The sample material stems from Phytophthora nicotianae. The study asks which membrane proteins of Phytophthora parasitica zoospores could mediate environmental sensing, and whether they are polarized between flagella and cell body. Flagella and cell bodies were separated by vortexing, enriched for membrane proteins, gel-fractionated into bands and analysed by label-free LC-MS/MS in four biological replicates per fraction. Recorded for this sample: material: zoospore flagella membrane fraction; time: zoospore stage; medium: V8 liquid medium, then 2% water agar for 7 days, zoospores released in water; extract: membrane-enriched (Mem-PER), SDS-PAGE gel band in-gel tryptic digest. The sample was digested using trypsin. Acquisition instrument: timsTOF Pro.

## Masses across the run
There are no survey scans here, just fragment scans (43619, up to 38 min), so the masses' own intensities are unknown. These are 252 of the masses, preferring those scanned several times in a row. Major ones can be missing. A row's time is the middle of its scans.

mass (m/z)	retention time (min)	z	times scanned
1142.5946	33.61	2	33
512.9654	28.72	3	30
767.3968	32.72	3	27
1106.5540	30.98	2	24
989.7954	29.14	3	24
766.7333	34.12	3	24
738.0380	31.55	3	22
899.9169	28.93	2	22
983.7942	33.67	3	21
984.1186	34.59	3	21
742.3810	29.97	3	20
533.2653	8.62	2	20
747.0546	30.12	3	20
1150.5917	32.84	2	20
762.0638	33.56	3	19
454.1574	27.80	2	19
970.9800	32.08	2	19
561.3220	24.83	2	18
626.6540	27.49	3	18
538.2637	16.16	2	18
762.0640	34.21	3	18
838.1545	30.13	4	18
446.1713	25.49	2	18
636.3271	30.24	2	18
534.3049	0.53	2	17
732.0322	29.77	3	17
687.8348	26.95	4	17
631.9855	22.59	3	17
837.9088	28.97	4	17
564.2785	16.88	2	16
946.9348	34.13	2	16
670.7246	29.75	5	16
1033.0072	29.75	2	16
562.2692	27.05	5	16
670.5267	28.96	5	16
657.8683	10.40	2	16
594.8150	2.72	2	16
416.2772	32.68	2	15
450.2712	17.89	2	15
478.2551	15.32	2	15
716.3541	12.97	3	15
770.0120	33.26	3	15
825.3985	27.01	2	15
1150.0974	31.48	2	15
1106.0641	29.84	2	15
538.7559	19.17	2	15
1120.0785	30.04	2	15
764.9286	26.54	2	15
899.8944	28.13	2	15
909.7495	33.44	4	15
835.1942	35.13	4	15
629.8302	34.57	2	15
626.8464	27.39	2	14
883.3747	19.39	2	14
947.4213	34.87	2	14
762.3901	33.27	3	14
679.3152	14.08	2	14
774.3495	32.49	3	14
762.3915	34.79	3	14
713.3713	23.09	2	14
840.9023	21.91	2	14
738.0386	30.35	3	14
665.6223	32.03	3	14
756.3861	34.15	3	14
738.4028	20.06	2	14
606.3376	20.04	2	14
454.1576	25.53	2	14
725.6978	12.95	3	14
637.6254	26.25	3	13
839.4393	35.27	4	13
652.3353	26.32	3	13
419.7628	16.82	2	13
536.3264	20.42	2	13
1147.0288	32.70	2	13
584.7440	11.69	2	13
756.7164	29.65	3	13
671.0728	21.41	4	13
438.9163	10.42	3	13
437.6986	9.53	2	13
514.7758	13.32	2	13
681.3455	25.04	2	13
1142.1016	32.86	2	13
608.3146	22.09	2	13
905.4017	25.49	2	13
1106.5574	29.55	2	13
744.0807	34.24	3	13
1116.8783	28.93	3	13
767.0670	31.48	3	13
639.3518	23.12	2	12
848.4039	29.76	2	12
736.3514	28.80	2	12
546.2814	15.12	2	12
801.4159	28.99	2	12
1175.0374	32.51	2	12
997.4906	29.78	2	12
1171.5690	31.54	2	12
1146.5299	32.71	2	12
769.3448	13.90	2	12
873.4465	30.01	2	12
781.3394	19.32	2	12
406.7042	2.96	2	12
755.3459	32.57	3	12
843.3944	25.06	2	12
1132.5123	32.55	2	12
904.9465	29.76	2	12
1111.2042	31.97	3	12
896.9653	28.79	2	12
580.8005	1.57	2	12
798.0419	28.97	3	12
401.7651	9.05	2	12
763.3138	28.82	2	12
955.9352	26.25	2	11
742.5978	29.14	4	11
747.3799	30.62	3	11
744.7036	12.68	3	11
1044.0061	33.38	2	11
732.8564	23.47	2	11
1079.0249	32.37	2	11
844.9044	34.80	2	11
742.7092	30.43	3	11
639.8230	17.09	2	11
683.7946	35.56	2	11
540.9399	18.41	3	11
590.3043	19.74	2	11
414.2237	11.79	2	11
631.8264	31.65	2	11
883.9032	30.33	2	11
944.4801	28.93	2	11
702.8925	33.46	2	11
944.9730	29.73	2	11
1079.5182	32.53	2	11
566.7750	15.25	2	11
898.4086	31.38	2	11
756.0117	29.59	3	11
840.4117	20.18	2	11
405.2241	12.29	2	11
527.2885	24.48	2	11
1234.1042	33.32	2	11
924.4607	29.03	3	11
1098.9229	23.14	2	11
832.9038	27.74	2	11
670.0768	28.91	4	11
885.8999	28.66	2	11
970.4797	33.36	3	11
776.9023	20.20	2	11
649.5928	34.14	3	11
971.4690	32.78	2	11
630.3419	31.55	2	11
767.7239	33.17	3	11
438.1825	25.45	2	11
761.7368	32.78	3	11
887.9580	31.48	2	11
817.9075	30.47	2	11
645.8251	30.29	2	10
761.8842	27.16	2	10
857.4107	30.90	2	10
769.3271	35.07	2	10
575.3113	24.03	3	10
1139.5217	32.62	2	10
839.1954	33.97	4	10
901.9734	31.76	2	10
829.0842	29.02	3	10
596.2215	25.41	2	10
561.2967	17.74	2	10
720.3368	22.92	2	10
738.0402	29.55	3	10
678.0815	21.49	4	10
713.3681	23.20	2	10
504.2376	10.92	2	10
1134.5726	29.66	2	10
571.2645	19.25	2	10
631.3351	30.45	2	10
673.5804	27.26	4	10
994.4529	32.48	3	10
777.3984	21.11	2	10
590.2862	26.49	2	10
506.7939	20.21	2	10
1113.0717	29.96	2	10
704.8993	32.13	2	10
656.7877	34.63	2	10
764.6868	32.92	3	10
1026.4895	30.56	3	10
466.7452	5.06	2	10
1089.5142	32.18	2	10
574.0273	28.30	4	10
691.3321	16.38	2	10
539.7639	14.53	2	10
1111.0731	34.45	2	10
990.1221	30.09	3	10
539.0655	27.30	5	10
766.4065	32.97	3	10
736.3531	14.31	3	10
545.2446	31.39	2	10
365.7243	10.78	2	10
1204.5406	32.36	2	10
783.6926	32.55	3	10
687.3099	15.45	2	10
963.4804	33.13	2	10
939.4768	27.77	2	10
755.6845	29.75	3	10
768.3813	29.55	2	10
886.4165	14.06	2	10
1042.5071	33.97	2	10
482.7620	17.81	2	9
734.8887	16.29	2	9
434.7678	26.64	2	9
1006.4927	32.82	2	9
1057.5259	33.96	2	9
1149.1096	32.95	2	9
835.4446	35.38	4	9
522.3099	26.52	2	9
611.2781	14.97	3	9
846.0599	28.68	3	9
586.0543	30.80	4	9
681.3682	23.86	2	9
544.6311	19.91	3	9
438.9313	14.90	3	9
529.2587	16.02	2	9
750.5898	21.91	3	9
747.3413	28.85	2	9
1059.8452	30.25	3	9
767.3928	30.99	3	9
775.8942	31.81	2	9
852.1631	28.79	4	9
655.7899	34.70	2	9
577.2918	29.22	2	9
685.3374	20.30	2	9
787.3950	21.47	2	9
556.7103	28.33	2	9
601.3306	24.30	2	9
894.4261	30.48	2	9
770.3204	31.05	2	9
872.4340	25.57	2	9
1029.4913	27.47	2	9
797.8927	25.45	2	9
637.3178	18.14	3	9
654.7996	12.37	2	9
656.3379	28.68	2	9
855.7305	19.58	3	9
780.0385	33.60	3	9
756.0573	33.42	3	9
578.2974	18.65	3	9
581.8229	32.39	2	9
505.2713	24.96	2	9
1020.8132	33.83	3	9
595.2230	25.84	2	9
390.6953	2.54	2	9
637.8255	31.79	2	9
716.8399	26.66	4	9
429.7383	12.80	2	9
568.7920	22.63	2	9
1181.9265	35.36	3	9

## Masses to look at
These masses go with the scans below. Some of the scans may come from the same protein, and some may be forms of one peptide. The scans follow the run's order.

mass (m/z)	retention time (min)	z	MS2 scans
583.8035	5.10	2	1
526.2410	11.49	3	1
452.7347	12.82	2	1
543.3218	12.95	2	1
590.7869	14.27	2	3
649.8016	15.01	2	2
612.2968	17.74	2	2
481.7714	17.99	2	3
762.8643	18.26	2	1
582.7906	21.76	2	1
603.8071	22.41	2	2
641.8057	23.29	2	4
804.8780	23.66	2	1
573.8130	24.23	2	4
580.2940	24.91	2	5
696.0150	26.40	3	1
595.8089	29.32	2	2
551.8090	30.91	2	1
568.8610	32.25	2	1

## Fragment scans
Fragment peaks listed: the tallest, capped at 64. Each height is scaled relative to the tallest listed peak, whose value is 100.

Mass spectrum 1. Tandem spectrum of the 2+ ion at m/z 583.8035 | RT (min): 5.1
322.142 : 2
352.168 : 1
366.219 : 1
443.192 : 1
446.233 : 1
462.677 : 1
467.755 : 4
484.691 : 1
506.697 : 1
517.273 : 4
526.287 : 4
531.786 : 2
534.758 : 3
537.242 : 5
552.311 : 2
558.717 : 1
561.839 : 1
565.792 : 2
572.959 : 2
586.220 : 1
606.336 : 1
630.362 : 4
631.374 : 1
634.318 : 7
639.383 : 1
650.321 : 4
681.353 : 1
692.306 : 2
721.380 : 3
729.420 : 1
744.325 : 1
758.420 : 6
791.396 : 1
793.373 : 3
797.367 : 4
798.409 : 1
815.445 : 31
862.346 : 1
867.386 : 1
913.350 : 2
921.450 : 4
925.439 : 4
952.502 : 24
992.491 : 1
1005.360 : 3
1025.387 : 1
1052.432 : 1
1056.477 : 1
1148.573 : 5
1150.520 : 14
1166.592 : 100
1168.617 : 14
Call: DVHGQIAAEAR - firm, 99%
Protein: Uncharacterized protein (L914_09889, W2IWL4)
Fragment annotation: 446.233 y4, 517.273 y5 +A, 630.362 y6 +I, 758.420 y7 +Q, 815.445 y8 +G, 952.502 y9 +H, 526.287 y10^2+ +V, 352.168 b3 +DVH, 537.242 b5 +GQ, 650.321 b6 +I, 721.380 b7 +A, 921.450 b9 +AE, 992.491 b10 +A, 798.409 y8-NH3, 467.755 y9-H2O^2+, 1166.592 prec

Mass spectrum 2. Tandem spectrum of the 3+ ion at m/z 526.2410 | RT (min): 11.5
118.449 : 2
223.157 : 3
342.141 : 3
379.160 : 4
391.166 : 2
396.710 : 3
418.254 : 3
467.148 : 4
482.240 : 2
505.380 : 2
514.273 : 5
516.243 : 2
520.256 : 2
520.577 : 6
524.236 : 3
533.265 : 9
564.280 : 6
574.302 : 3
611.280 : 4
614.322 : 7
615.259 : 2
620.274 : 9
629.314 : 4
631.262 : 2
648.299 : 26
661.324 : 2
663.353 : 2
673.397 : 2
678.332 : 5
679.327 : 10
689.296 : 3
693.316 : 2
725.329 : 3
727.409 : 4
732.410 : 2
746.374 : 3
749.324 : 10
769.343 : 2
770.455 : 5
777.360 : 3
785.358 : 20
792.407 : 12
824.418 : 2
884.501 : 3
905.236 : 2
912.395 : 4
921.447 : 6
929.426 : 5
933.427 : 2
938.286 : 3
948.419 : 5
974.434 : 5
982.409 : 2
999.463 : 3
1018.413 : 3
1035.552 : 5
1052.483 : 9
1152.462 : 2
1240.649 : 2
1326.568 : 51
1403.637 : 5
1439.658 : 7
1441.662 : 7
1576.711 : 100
Call: HLSGFSYHDGSVDR - firm, 99%
Protein: ENTH domain-containing protein (L914_01280, W2P5J8)
Fragment annotation: 533.265 y5, 648.299 y6 +D, 785.358 y7 +H, 948.419 y8 +Y, 620.274 y11^2+ +GFS, 1326.568 y12 +S, 1439.658 y13 +L, 629.314 b6, 929.426 b8 +YH, 516.243 y5-NH3, 631.262 y6-NH3, 1018.413 y9-NH3, 223.157 a2, 520.577 prec-NH3^3+, 1576.711 prec, 379.160 internal SGFS

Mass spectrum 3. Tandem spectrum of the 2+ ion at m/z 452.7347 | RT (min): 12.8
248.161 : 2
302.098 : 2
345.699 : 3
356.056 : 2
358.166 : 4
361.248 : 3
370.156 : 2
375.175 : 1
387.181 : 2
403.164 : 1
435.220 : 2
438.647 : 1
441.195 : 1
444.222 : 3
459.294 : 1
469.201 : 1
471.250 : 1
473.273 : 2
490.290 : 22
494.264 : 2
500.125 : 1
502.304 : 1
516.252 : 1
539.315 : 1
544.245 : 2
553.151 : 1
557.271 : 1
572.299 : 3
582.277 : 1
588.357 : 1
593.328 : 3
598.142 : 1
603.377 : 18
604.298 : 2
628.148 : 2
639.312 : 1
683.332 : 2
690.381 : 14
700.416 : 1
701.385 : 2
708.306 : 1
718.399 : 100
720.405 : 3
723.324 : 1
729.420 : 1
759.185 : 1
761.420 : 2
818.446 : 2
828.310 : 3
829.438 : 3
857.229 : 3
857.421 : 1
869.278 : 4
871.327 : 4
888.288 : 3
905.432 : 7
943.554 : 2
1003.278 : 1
Call: GEDIELTK - firm, 99%
Protein: ABC transporter domain-containing protein (L917_07220, W2LBQ6)
Fragment annotation: 248.161 y2 +TK, 361.248 y3 +L, 490.290 y4 +E, 603.377 y5 +I, 718.399 y6 +D, 302.098 b3 +GED, 701.385 y6-NH3, 829.438 y7-H2O, 444.222 prec-NH3^2+, 471.250 internal DIEL

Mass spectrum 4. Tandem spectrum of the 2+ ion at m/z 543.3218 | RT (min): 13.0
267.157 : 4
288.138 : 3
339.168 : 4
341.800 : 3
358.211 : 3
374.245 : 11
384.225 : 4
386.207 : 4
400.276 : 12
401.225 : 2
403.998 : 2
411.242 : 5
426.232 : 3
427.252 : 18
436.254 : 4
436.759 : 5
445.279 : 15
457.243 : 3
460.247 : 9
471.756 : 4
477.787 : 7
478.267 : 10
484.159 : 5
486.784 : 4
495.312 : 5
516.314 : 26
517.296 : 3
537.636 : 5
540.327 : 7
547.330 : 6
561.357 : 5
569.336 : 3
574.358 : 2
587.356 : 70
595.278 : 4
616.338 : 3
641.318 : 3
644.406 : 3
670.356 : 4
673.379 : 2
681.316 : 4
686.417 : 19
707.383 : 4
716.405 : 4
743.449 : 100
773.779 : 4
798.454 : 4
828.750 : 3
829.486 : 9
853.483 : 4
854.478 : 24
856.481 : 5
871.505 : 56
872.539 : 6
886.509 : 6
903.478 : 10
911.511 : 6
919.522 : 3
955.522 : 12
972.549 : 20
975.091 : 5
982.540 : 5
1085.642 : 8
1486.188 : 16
Call: ITQGVAAAGGLK - firm, 99%
Protein: Long-chain-fatty-acid--CoA ligase (AM587_10008701, W2IPW8)
Fragment annotation: 374.245 y4, 445.279 y5 +A, 516.314 y6 +A, 587.356 y7 +A, 686.417 y8 +V, 743.449 y9 +G, 871.505 y10 +Q, 436.254 y10^2+, 972.549 y11 +T, 486.784 y11^2+, 854.478 y10-NH3, 955.522 y11-NH3, 478.267 y11-NH3^2+, 1085.642 prec, 386.207 internal TQGV

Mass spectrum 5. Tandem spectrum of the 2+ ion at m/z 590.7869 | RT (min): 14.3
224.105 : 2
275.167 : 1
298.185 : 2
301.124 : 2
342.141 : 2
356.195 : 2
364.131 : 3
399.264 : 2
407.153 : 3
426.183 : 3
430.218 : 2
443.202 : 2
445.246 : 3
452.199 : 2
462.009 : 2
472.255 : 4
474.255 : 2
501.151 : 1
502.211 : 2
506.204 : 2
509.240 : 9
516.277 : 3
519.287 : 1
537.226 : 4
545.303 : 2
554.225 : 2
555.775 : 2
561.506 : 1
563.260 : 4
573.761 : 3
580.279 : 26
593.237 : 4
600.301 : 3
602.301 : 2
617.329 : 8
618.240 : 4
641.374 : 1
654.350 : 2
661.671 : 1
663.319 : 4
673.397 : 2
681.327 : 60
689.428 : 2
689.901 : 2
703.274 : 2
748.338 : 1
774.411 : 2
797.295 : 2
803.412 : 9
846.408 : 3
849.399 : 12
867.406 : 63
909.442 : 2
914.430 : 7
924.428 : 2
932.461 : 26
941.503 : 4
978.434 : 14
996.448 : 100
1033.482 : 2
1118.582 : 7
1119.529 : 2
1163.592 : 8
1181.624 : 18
Call: AIEWTAM[+15.9949]SQK - firm, 99%
Protein: Uncharacterized protein (L914_09889, W2IWL4)
Fragment annotation: 509.240 y4, 580.279 y5 +A, 681.327 y6 +T, 867.406 y7 +W, 996.448 y8 +E, 516.277 y5-CH4SO, 617.329 y6-CH4SO, 663.319 y6-H2O, 803.412 y7-CH4SO, 849.399 y7-H2O, 978.434 y8-H2O

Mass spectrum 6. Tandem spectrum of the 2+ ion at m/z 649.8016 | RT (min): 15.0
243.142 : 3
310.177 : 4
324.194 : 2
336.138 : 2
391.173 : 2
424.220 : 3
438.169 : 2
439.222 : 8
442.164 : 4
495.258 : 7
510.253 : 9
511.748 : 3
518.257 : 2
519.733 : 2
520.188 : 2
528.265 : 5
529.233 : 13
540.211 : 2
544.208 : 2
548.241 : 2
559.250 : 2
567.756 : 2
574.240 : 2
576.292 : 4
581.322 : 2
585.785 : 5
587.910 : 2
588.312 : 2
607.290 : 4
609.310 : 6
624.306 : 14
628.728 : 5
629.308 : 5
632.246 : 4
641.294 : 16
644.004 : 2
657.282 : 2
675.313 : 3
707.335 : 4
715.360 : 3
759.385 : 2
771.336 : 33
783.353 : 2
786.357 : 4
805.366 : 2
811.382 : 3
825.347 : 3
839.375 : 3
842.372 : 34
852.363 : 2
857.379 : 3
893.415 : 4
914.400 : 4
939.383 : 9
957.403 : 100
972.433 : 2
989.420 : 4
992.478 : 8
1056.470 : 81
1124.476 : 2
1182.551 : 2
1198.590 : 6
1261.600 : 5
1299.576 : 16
Call: ELVDAM[+15.9949]EANYK - firm, 99%
Protein: Uncharacterized protein (L914_09889, W2IWL4)
Fragment annotation: 310.177 y2 +YK, 424.220 y3 +N, 495.258 y4 +A, 624.306 y5 +E, 771.336 y6 +M[+15.9949], 842.372 y7 +A, 957.403 y8 +D, 1056.470 y9 +V, 528.265 b5, 675.313 b6 +M[+15.9949], 989.420 b9 +EAN, 707.335 y6-CH4SO, 825.347 y7-NH3, 939.383 y8-H2O, 992.478 y9-CH4SO, 519.733 y9-H2O^2+, 324.194 b3-H2O, 439.222 b4-H2O, 510.253 b5-H2O, 811.382 b8-CH4SO, 857.379 b8-H2O, 641.294 prec-NH3^2+

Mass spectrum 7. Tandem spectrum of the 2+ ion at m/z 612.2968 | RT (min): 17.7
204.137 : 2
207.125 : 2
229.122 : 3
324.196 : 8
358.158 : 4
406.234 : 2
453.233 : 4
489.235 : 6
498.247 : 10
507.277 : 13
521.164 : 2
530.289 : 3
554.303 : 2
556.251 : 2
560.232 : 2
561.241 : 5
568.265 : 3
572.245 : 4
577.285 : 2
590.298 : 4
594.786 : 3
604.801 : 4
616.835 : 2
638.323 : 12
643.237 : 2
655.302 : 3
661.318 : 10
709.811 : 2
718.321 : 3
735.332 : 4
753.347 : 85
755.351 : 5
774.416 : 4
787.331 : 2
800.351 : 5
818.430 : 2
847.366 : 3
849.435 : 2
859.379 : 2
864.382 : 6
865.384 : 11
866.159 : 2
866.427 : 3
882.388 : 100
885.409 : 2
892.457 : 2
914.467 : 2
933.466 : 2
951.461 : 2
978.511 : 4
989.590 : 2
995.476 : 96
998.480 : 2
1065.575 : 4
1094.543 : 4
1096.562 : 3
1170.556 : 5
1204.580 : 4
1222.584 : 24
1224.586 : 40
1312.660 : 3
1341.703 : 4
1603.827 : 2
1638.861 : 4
Call: EVLEDMTTTGK - firm, 99%
Protein: Long-chain-fatty-acid--CoA ligase (AM587_10008701, W2IPW8)
Fragment annotation: 204.137 y2 +GK, 406.234 y4 +TT, 507.277 y5 +T, 638.323 y6 +M, 753.347 y7 +D, 882.388 y8 +E, 995.476 y9 +L, 498.247 y9^2+, 1094.543 y10 +V, 229.122 b2 +EV, 735.332 y7-H2O, 864.382 y8-H2O, 489.235 y9-H2O^2+, 324.196 b3-H2O, 453.233 b4-H2O, 568.265 b5-H2O, 800.351 b7-H2O

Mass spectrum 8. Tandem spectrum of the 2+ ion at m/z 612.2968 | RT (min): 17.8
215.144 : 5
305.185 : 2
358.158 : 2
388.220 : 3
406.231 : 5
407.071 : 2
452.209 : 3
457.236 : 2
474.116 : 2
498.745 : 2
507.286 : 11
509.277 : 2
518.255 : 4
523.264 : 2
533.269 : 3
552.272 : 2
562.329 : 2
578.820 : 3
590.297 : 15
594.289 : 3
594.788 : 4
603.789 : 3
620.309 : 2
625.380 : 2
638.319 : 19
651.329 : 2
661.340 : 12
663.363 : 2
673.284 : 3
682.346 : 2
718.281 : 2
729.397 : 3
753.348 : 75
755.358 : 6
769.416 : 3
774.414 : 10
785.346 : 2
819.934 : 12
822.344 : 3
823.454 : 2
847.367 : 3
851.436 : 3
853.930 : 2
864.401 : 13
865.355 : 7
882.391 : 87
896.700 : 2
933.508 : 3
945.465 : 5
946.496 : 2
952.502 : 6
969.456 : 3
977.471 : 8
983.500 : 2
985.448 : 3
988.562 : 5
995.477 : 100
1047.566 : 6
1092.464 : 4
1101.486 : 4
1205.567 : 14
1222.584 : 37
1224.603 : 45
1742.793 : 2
Same precursor as scan 7 and at about the same time. The peaks in common include that scan's y4, y6, y7, y8 and y9.
Call: EVLEDMTTTGK - firm, 99%
Protein: Long-chain-fatty-acid--CoA ligase (AM587_10008701, W2IPW8)
Fragment annotation: 305.185 y3 +TGK, 406.231 y4 +T, 638.319 y6 +MT, 753.348 y7 +D, 882.391 y8 +E, 995.477 y9 +L, 388.220 y4-H2O, 620.309 y6-H2O, 977.471 y9-H2O, 603.789 prec-NH3^2+

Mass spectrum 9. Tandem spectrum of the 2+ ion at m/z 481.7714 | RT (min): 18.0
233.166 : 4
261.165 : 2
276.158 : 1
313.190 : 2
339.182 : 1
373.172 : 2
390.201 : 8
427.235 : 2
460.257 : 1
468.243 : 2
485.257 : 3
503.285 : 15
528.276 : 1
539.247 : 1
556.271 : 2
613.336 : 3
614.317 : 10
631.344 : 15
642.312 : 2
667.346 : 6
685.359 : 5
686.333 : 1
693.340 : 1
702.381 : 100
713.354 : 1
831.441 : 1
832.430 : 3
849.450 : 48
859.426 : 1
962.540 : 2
Call: LFAQLNEK - firm, 99%
Protein: Uncharacterized protein (L914_09889, W2IWL4)
Fragment annotation: 276.158 y2 +EK, 390.201 y3 +N, 503.285 y4 +L, 631.344 y5 +Q, 702.381 y6 +A, 849.450 y7 +F, 460.257 b4, 373.172 y3-NH3, 613.336 y5-H2O, 614.317 y5-NH3, 685.359 y6-NH3, 831.441 y7-H2O, 832.430 y7-NH3, 233.166 a2, 962.540 prec, 313.190 internal AQL, 427.235 internal AQLN

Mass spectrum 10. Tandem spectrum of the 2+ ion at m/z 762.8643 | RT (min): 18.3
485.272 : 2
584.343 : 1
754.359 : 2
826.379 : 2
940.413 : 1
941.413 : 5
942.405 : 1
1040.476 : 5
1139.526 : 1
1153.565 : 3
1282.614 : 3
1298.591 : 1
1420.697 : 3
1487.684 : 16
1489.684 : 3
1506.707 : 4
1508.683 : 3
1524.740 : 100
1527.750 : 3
Call: NKELVDAMEANYK - good, 90%
Protein: Uncharacterized protein (L914_09889, W2IWL4)
Fragment annotation: 826.379 y7, 941.413 y8 +D, 1040.476 y9 +V, 1153.565 y10 +L, 1282.614 y11 +E, 485.272 b4, 584.343 b5 +V, 754.359 prec-NH3^2+, 1524.740 prec

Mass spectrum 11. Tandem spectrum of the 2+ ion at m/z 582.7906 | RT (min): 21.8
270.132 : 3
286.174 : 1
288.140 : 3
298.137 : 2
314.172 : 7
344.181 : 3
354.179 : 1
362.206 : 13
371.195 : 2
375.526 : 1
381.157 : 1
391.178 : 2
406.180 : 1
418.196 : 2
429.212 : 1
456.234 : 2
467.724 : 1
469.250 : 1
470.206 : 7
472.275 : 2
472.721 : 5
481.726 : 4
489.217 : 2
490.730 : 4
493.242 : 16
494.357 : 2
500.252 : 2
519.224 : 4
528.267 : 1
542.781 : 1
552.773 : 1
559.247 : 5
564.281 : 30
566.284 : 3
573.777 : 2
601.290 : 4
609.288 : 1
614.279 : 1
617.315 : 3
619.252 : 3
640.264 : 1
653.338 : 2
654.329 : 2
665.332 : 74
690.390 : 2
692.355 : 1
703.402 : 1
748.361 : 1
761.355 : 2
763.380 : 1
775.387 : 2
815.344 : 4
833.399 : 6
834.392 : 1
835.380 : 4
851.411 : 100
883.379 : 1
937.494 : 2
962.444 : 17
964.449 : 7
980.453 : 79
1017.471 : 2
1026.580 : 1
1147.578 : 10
Against scan 5, this peptide measures about 15.99 Da lighter. Shifted by that mass: that scan's y4 to 493.242, y5 to 564.281, y6 to 665.332, y7 to 851.411, y8 to 980.453.
Call: AIEWTAMSQK - firm, 99%
Protein: Uncharacterized protein (L914_09889, W2IWL4)
Fragment annotation: 362.206 y3 +SQK, 493.242 y4 +M, 564.281 y5 +A, 665.332 y6 +T, 851.411 y7 +W, 980.453 y8 +E, 490.730 y8^2+, 314.172 b3 +AIE, 500.252 b4 +W, 833.399 y7-H2O, 834.392 y7-NH3, 962.444 y8-H2O, 481.726 y8-H2O^2+, 654.329 b6-H2O, 286.174 a3, 429.212 internal IEW

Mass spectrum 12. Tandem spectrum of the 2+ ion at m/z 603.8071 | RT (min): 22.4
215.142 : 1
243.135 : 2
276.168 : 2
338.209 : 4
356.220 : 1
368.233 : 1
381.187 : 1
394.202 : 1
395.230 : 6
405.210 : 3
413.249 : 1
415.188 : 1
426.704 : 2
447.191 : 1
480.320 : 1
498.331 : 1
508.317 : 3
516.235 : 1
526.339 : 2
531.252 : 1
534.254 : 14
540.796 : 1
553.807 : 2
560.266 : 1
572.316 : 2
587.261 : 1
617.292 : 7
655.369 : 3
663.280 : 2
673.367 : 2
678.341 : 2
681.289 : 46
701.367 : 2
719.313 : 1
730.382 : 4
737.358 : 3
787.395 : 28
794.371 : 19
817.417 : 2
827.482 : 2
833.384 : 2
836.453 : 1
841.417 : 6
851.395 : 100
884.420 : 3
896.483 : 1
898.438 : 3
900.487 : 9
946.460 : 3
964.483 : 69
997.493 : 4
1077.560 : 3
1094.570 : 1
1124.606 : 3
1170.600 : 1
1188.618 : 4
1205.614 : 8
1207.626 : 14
Call: ELIGLM[+15.9949]EETR - firm, 99%
Protein: Uncharacterized protein (L914_09889, W2IWL4)
Fragment annotation: 276.168 y2 +TR, 405.210 y3 +E, 534.254 y4 +E, 681.289 y5 +M[+15.9949], 794.371 y6 +L, 851.395 y7 +G, 964.483 y8 +I, 1077.560 y9 +L, 243.135 b2 +EL, 356.220 b3 +I, 673.367 b6 +GLM[+15.9949], 617.292 y5-CH4SO, 663.280 y5-H2O, 787.395 y7-CH4SO, 833.384 y7-H2O, 900.487 y8-CH4SO, 338.209 b3-H2O, 395.230 b4-H2O, 508.317 b5-H2O, 215.142 a2, 447.191 internal GLM[+15.9949]E

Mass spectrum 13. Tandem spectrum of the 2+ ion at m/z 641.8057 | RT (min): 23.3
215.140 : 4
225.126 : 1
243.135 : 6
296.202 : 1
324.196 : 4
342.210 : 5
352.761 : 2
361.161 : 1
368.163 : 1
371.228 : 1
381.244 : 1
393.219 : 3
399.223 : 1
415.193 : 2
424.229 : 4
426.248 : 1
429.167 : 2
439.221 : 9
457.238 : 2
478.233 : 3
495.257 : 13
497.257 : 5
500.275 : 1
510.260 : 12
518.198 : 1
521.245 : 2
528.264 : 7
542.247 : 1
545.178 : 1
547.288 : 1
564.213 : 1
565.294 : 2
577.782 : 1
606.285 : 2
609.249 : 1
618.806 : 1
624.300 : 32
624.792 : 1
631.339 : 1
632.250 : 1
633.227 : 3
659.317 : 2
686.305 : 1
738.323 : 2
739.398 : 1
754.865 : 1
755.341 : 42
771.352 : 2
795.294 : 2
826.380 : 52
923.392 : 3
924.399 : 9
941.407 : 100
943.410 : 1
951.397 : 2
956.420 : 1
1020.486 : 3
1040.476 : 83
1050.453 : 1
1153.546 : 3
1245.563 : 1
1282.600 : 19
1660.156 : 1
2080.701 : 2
Against scan 6, the neutral mass is about 15.99 Da lighter. The peaks in common include scan 6's b5, y4 and y5. Moved by the same mass: that scan's b6 to 659.317, y6 to 755.341, y7 to 826.380, y8 to 941.407, y9 to 1040.476.
Call: ELVDAMEANYK - firm, 99%
Protein: Uncharacterized protein (L914_09889, W2IWL4)
Fragment annotation: 495.257 y4, 624.300 y5 +E, 755.341 y6 +M, 826.380 y7 +A, 941.407 y8 +D, 1040.476 y9 +V, 1153.546 y10 +L, 243.135 b2 +EL, 528.264 b5 +VDA, 659.317 b6 +M, 478.233 y4-NH3, 606.285 y5-H2O, 738.323 y6-NH3, 923.392 y8-H2O, 225.126 b2-H2O, 324.196 b3-H2O, 439.221 b4-H2O, 510.260 b5-H2O, 215.140 a2, 500.275 a5, 1282.600 prec, 399.223 internal LVDA

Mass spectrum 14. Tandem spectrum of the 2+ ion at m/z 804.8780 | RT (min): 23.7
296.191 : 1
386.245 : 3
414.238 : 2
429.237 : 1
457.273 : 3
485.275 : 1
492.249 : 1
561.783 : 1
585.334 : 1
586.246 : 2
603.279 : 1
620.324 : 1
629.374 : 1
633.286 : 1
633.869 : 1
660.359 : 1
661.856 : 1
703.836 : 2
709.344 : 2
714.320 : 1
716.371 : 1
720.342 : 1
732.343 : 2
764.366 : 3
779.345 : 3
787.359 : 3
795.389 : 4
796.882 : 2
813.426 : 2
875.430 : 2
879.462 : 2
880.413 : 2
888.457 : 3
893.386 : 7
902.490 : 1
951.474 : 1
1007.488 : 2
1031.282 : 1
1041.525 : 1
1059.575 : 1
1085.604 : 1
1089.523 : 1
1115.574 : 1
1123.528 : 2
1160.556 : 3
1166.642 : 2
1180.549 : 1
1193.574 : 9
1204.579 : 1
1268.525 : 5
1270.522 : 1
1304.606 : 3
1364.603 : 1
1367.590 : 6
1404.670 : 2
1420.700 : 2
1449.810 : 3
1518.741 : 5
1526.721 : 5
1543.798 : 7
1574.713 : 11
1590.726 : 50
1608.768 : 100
Call: QLVDM[+15.9949]LNDNDM[+15.9949]IR - tentative, 55%
Protein: ENTH domain-containing protein (L914_01280, W2P5J8), if the peptide is right
Fragment annotation: 779.345 y6, 893.386 y7 +N, 1268.525 y10 +DM[+15.9949]L, 1367.590 y11 +V, 603.279 b5, 716.371 b6 +L, 732.343 y12-NH3^2+, 586.246 b5-NH3

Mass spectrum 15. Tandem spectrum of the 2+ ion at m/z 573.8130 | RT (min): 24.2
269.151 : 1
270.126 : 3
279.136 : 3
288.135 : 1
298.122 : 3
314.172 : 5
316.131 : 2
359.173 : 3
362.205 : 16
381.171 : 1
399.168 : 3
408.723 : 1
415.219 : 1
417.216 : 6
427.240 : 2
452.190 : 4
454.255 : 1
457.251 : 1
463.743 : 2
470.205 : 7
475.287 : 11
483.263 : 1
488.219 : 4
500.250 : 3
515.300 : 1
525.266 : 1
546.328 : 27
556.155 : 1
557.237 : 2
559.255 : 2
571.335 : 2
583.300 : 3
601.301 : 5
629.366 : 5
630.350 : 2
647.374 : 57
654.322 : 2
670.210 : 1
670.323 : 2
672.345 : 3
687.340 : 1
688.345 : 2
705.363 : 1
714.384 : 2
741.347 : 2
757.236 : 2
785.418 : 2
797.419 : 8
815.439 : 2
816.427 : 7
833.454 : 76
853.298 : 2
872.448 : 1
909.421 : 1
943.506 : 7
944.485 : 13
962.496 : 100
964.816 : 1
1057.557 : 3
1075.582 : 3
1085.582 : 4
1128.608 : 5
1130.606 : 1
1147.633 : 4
Call: AIEWTAISQK - firm, 99%
Protein: a variant or close relative of Uncharacterized protein (L914_09889, W2IWL4)
Fragment annotation: 362.205 y3 +SQK, 475.287 y4 +I, 546.328 y5 +A, 647.374 y6 +T, 833.454 y7 +W, 962.496 y8 +E, 1075.582 y9 +I, 314.172 b3 +AIE, 500.250 b4 +W, 601.301 b5 +T, 672.345 b6 +A, 785.418 b7 +I, 872.448 b8 +S, 629.366 y6-H2O, 630.350 y6-NH3, 815.439 y7-H2O, 816.427 y7-NH3, 408.723 y7-NH3^2+, 944.485 y8-H2O, 1057.557 y9-H2O, 654.322 b6-H2O, 270.126 internal WT-H2O, 288.135 internal WT, 298.122 internal EW-H2O, 316.131 internal EW, 359.173 internal WTA, 488.219 internal EWTA

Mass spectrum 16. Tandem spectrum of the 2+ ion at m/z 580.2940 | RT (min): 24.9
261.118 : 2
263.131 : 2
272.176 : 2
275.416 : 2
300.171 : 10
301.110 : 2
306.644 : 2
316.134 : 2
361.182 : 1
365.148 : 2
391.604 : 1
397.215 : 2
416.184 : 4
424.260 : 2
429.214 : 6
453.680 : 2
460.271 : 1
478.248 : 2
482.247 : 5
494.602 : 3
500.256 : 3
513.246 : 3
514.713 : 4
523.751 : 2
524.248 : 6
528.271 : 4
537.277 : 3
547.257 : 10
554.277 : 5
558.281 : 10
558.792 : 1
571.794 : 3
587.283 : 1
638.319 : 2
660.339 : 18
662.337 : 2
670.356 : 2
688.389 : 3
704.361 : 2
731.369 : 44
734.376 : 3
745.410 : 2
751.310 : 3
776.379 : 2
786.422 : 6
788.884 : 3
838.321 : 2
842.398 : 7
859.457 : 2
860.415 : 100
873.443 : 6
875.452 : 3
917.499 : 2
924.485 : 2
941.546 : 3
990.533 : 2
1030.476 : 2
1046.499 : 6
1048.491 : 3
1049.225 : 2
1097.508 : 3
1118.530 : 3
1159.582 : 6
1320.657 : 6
Call: IWEALDAEGR - firm, 99%
Protein: ENTH domain-containing protein (L914_01280, W2P5J8)
Fragment annotation: 361.182 y3 +EGR, 547.257 y5 +DA, 660.339 y6 +L, 731.369 y7 +A, 860.415 y8 +E, 1046.499 y9 +W, 523.751 y9^2+, 300.171 b2 +IW, 429.214 b3 +E, 500.256 b4 +A, 842.398 y8-H2O, 482.247 b4-H2O, 272.176 a2, 1159.582 prec

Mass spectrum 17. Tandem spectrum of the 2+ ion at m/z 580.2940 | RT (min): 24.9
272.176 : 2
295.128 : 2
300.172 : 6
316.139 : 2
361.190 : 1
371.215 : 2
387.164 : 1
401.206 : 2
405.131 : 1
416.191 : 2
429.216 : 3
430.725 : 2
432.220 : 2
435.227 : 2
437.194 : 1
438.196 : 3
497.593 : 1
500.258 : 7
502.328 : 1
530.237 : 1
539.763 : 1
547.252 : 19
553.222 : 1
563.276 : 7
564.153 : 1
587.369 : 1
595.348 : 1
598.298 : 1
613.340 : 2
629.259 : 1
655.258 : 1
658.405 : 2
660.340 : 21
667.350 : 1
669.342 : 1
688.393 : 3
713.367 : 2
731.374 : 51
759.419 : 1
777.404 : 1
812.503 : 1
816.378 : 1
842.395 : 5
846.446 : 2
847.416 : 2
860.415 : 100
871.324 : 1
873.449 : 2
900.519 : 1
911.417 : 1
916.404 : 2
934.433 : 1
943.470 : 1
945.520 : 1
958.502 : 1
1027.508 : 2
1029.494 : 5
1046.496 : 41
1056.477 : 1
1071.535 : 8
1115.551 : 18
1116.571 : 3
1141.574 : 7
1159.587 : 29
Same precursor as scan 16 and at about the same time. Recurring here: scan 16's b3, b4, y3, y5, y6, y7, y8 and y9.
Call: IWEALDAEGR - firm, 99%
Protein: ENTH domain-containing protein (L914_01280, W2P5J8)
Fragment annotation: 361.190 y3 +EGR, 432.220 y4 +A, 547.252 y5 +D, 660.340 y6 +L, 731.374 y7 +A, 860.415 y8 +E, 1046.496 y9 +W, 300.172 b2 +IW, 429.216 b3 +E, 500.258 b4 +A, 613.340 b5 +L, 713.367 y7-H2O, 842.395 y8-H2O, 272.176 a2, 1159.587 prec

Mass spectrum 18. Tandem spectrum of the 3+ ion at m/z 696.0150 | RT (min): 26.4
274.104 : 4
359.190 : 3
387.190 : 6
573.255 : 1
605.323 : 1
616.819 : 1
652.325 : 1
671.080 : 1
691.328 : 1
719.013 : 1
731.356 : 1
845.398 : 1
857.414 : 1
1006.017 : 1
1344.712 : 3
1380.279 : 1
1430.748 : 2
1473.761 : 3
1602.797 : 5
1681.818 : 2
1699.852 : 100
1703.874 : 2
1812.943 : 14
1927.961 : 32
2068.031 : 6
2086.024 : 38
Call: SADLPEELRLNEQETVDK - good, 90%
Protein: Uncharacterized protein (L914_09889, W2IWL4)
Fragment annotation: 1344.712 y11, 1473.761 y12 +E, 1602.797 y13 +E, 1699.852 y14 +P, 1812.943 y15 +L, 1927.961 y16 +D, 274.104 b3 +SAD, 387.190 b4 +L, 2086.024 prec

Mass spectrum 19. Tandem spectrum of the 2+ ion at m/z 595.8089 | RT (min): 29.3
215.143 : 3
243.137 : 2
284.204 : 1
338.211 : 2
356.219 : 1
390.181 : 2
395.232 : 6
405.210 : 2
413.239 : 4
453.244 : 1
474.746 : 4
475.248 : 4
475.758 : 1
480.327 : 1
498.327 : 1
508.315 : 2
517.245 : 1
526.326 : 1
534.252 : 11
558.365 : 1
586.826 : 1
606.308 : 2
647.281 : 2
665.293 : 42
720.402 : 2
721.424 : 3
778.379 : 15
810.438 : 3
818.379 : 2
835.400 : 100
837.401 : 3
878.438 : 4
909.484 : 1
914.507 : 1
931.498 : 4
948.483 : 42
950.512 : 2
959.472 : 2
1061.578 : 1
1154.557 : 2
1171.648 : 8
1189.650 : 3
Relative to scan 12, the neutral mass is about 16.00 Da lighter. Recurring here: scan 12's b2, b3, y3 and y4. Shifted by that mass: scan 12's y5 to 665.293, y6 to 778.379, y7 to 835.400, y8 to 948.483, y9 to 1061.578.
Call: ELIGLMEETR - firm, 99%
Protein: Uncharacterized protein (L914_09889, W2IWL4)
Fragment annotation: 405.210 y3 +ETR, 534.252 y4 +E, 665.293 y5 +M, 778.379 y6 +L, 835.400 y7 +G, 948.483 y8 +I, 474.746 y8^2+, 1061.578 y9 +L, 243.137 b2 +EL, 356.219 b3 +I, 413.239 b4 +G, 526.326 b5 +L, 647.281 y5-H2O, 818.379 y7-NH3, 338.211 b3-H2O, 395.232 b4-H2O, 508.315 b5-H2O, 215.143 a2, 498.327 a5, 475.248 y8^2+ M+1

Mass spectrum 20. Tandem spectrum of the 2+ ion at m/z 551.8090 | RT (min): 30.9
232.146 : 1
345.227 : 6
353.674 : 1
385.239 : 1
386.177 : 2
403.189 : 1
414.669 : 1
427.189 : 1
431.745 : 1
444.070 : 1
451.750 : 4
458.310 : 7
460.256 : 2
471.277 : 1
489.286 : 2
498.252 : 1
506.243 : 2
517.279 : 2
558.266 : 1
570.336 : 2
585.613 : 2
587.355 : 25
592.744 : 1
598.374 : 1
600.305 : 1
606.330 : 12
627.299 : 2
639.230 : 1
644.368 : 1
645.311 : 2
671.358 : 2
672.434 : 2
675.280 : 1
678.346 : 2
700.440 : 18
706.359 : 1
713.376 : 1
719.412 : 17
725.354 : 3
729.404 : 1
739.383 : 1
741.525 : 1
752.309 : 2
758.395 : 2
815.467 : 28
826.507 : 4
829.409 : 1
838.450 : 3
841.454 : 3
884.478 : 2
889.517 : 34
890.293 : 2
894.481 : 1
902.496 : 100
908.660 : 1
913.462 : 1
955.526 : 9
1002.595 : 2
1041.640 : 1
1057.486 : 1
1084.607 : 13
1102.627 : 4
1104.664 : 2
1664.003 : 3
Call: SLSDLELIGR - firm, 99%
Protein: Long-chain-fatty-acid--CoA ligase (AM587_10008701, W2IPW8)
Fragment annotation: 345.227 y3 +IGR, 458.310 y4 +L, 587.355 y5 +E, 700.440 y6 +L, 815.467 y7 +D, 902.496 y8 +S, 451.750 y8^2+, 403.189 b4, 645.311 b6 +LE, 758.395 b7 +L, 884.478 y8-H2O, 498.252 b5-H2O, 627.299 b6-H2O

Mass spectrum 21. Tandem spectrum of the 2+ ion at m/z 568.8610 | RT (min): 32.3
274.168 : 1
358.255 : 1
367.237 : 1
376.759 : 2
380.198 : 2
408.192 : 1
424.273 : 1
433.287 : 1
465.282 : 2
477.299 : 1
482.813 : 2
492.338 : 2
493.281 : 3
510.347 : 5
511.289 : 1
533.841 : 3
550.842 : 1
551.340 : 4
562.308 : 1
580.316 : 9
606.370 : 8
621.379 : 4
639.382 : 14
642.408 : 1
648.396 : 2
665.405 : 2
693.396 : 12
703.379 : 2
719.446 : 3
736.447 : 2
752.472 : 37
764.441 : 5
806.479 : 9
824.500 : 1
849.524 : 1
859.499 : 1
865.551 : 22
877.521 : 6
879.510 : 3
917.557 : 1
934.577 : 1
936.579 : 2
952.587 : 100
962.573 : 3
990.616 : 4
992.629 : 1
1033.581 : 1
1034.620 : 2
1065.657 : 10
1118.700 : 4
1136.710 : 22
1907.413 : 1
Call: ALSLLEHLIK - firm, 99%
Protein: ENTH domain-containing protein (L914_01280, W2P5J8)
Fragment annotation: 510.347 y4, 639.382 y5 +E, 752.472 y6 +L, 865.551 y7 +L, 433.287 y7^2+, 952.587 y8 +S, 1065.657 y9 +L, 764.441 b7, 877.521 b8 +L, 990.616 b9 +I, 621.379 y5-H2O, 424.273 y7-H2O^2+, 934.577 y8-H2O, 367.237 b4-H2O, 859.499 b8-H2O, 849.524 a8, 1136.710 prec, 380.198 internal LEH, 493.281 internal LLEH

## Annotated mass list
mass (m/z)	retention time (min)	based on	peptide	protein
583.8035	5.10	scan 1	DVHGQIAAEAR	Uncharacterized protein (W2IWL4)
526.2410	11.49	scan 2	HLSGFSYHDGSVDR	ENTH domain-containing protein (W2P5J8)
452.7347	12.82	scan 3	GEDIELTK	ABC transporter domain-containing protein (W2LBQ6)
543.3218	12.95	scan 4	ITQGVAAAGGLK	Long-chain-fatty-acid--CoA ligase (W2IPW8)
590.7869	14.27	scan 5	AIEWTAM[+15.9949]SQK	Uncharacterized protein (W2IWL4)
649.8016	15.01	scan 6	ELVDAM[+15.9949]EANYK	Uncharacterized protein (W2IWL4)
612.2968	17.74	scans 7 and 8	EVLEDMTTTGK	Long-chain-fatty-acid--CoA ligase (W2IPW8)
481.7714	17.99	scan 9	LFAQLNEK	Uncharacterized protein (W2IWL4)
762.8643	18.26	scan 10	NKELVDAMEANYK	Uncharacterized protein (W2IWL4)
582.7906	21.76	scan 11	AIEWTAMSQK	Uncharacterized protein (W2IWL4)
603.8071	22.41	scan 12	ELIGLM[+15.9949]EETR	Uncharacterized protein (W2IWL4)
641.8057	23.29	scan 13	ELVDAMEANYK	Uncharacterized protein (W2IWL4)
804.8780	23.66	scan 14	QLVDM[+15.9949]LNDNDM[+15.9949]IR (uncertain)	ENTH domain-containing protein (W2P5J8), if the peptide is right
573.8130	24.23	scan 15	AIEWTAISQK	a variant or close relative of Uncharacterized protein (W2IWL4)
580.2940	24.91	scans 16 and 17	IWEALDAEGR	ENTH domain-containing protein (W2P5J8)
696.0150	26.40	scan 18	SADLPEELRLNEQETVDK	Uncharacterized protein (W2IWL4)
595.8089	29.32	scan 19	ELIGLMEETR	Uncharacterized protein (W2IWL4)
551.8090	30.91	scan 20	SLSDLELIGR	Long-chain-fatty-acid--CoA ligase (W2IPW8)
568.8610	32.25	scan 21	ALSLLEHLIK	ENTH domain-containing protein (W2P5J8)

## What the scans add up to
- Scans 1, 5, 6, 9, 10, 11, 12, 13, 15, 18 and 19: 8 peptides of Uncharacterized protein (L914_09889, W2IWL4) or of its close relatives.
- Scans 2, 16, 17 and 21: 3 peptides of ENTH domain-containing protein (L914_01280, W2P5J8). These scans cover residues 68-77, 85-94 and 113-126 of its 478 residues. Scan 14 may belong here too.
- Scans 4, 7, 8 and 20: 3 peptides of Long-chain-fatty-acid--CoA ligase (AM587_10008701, W2IPW8). These scans cover residues 213-222, 339-350 and 602-612 of its 666 residues.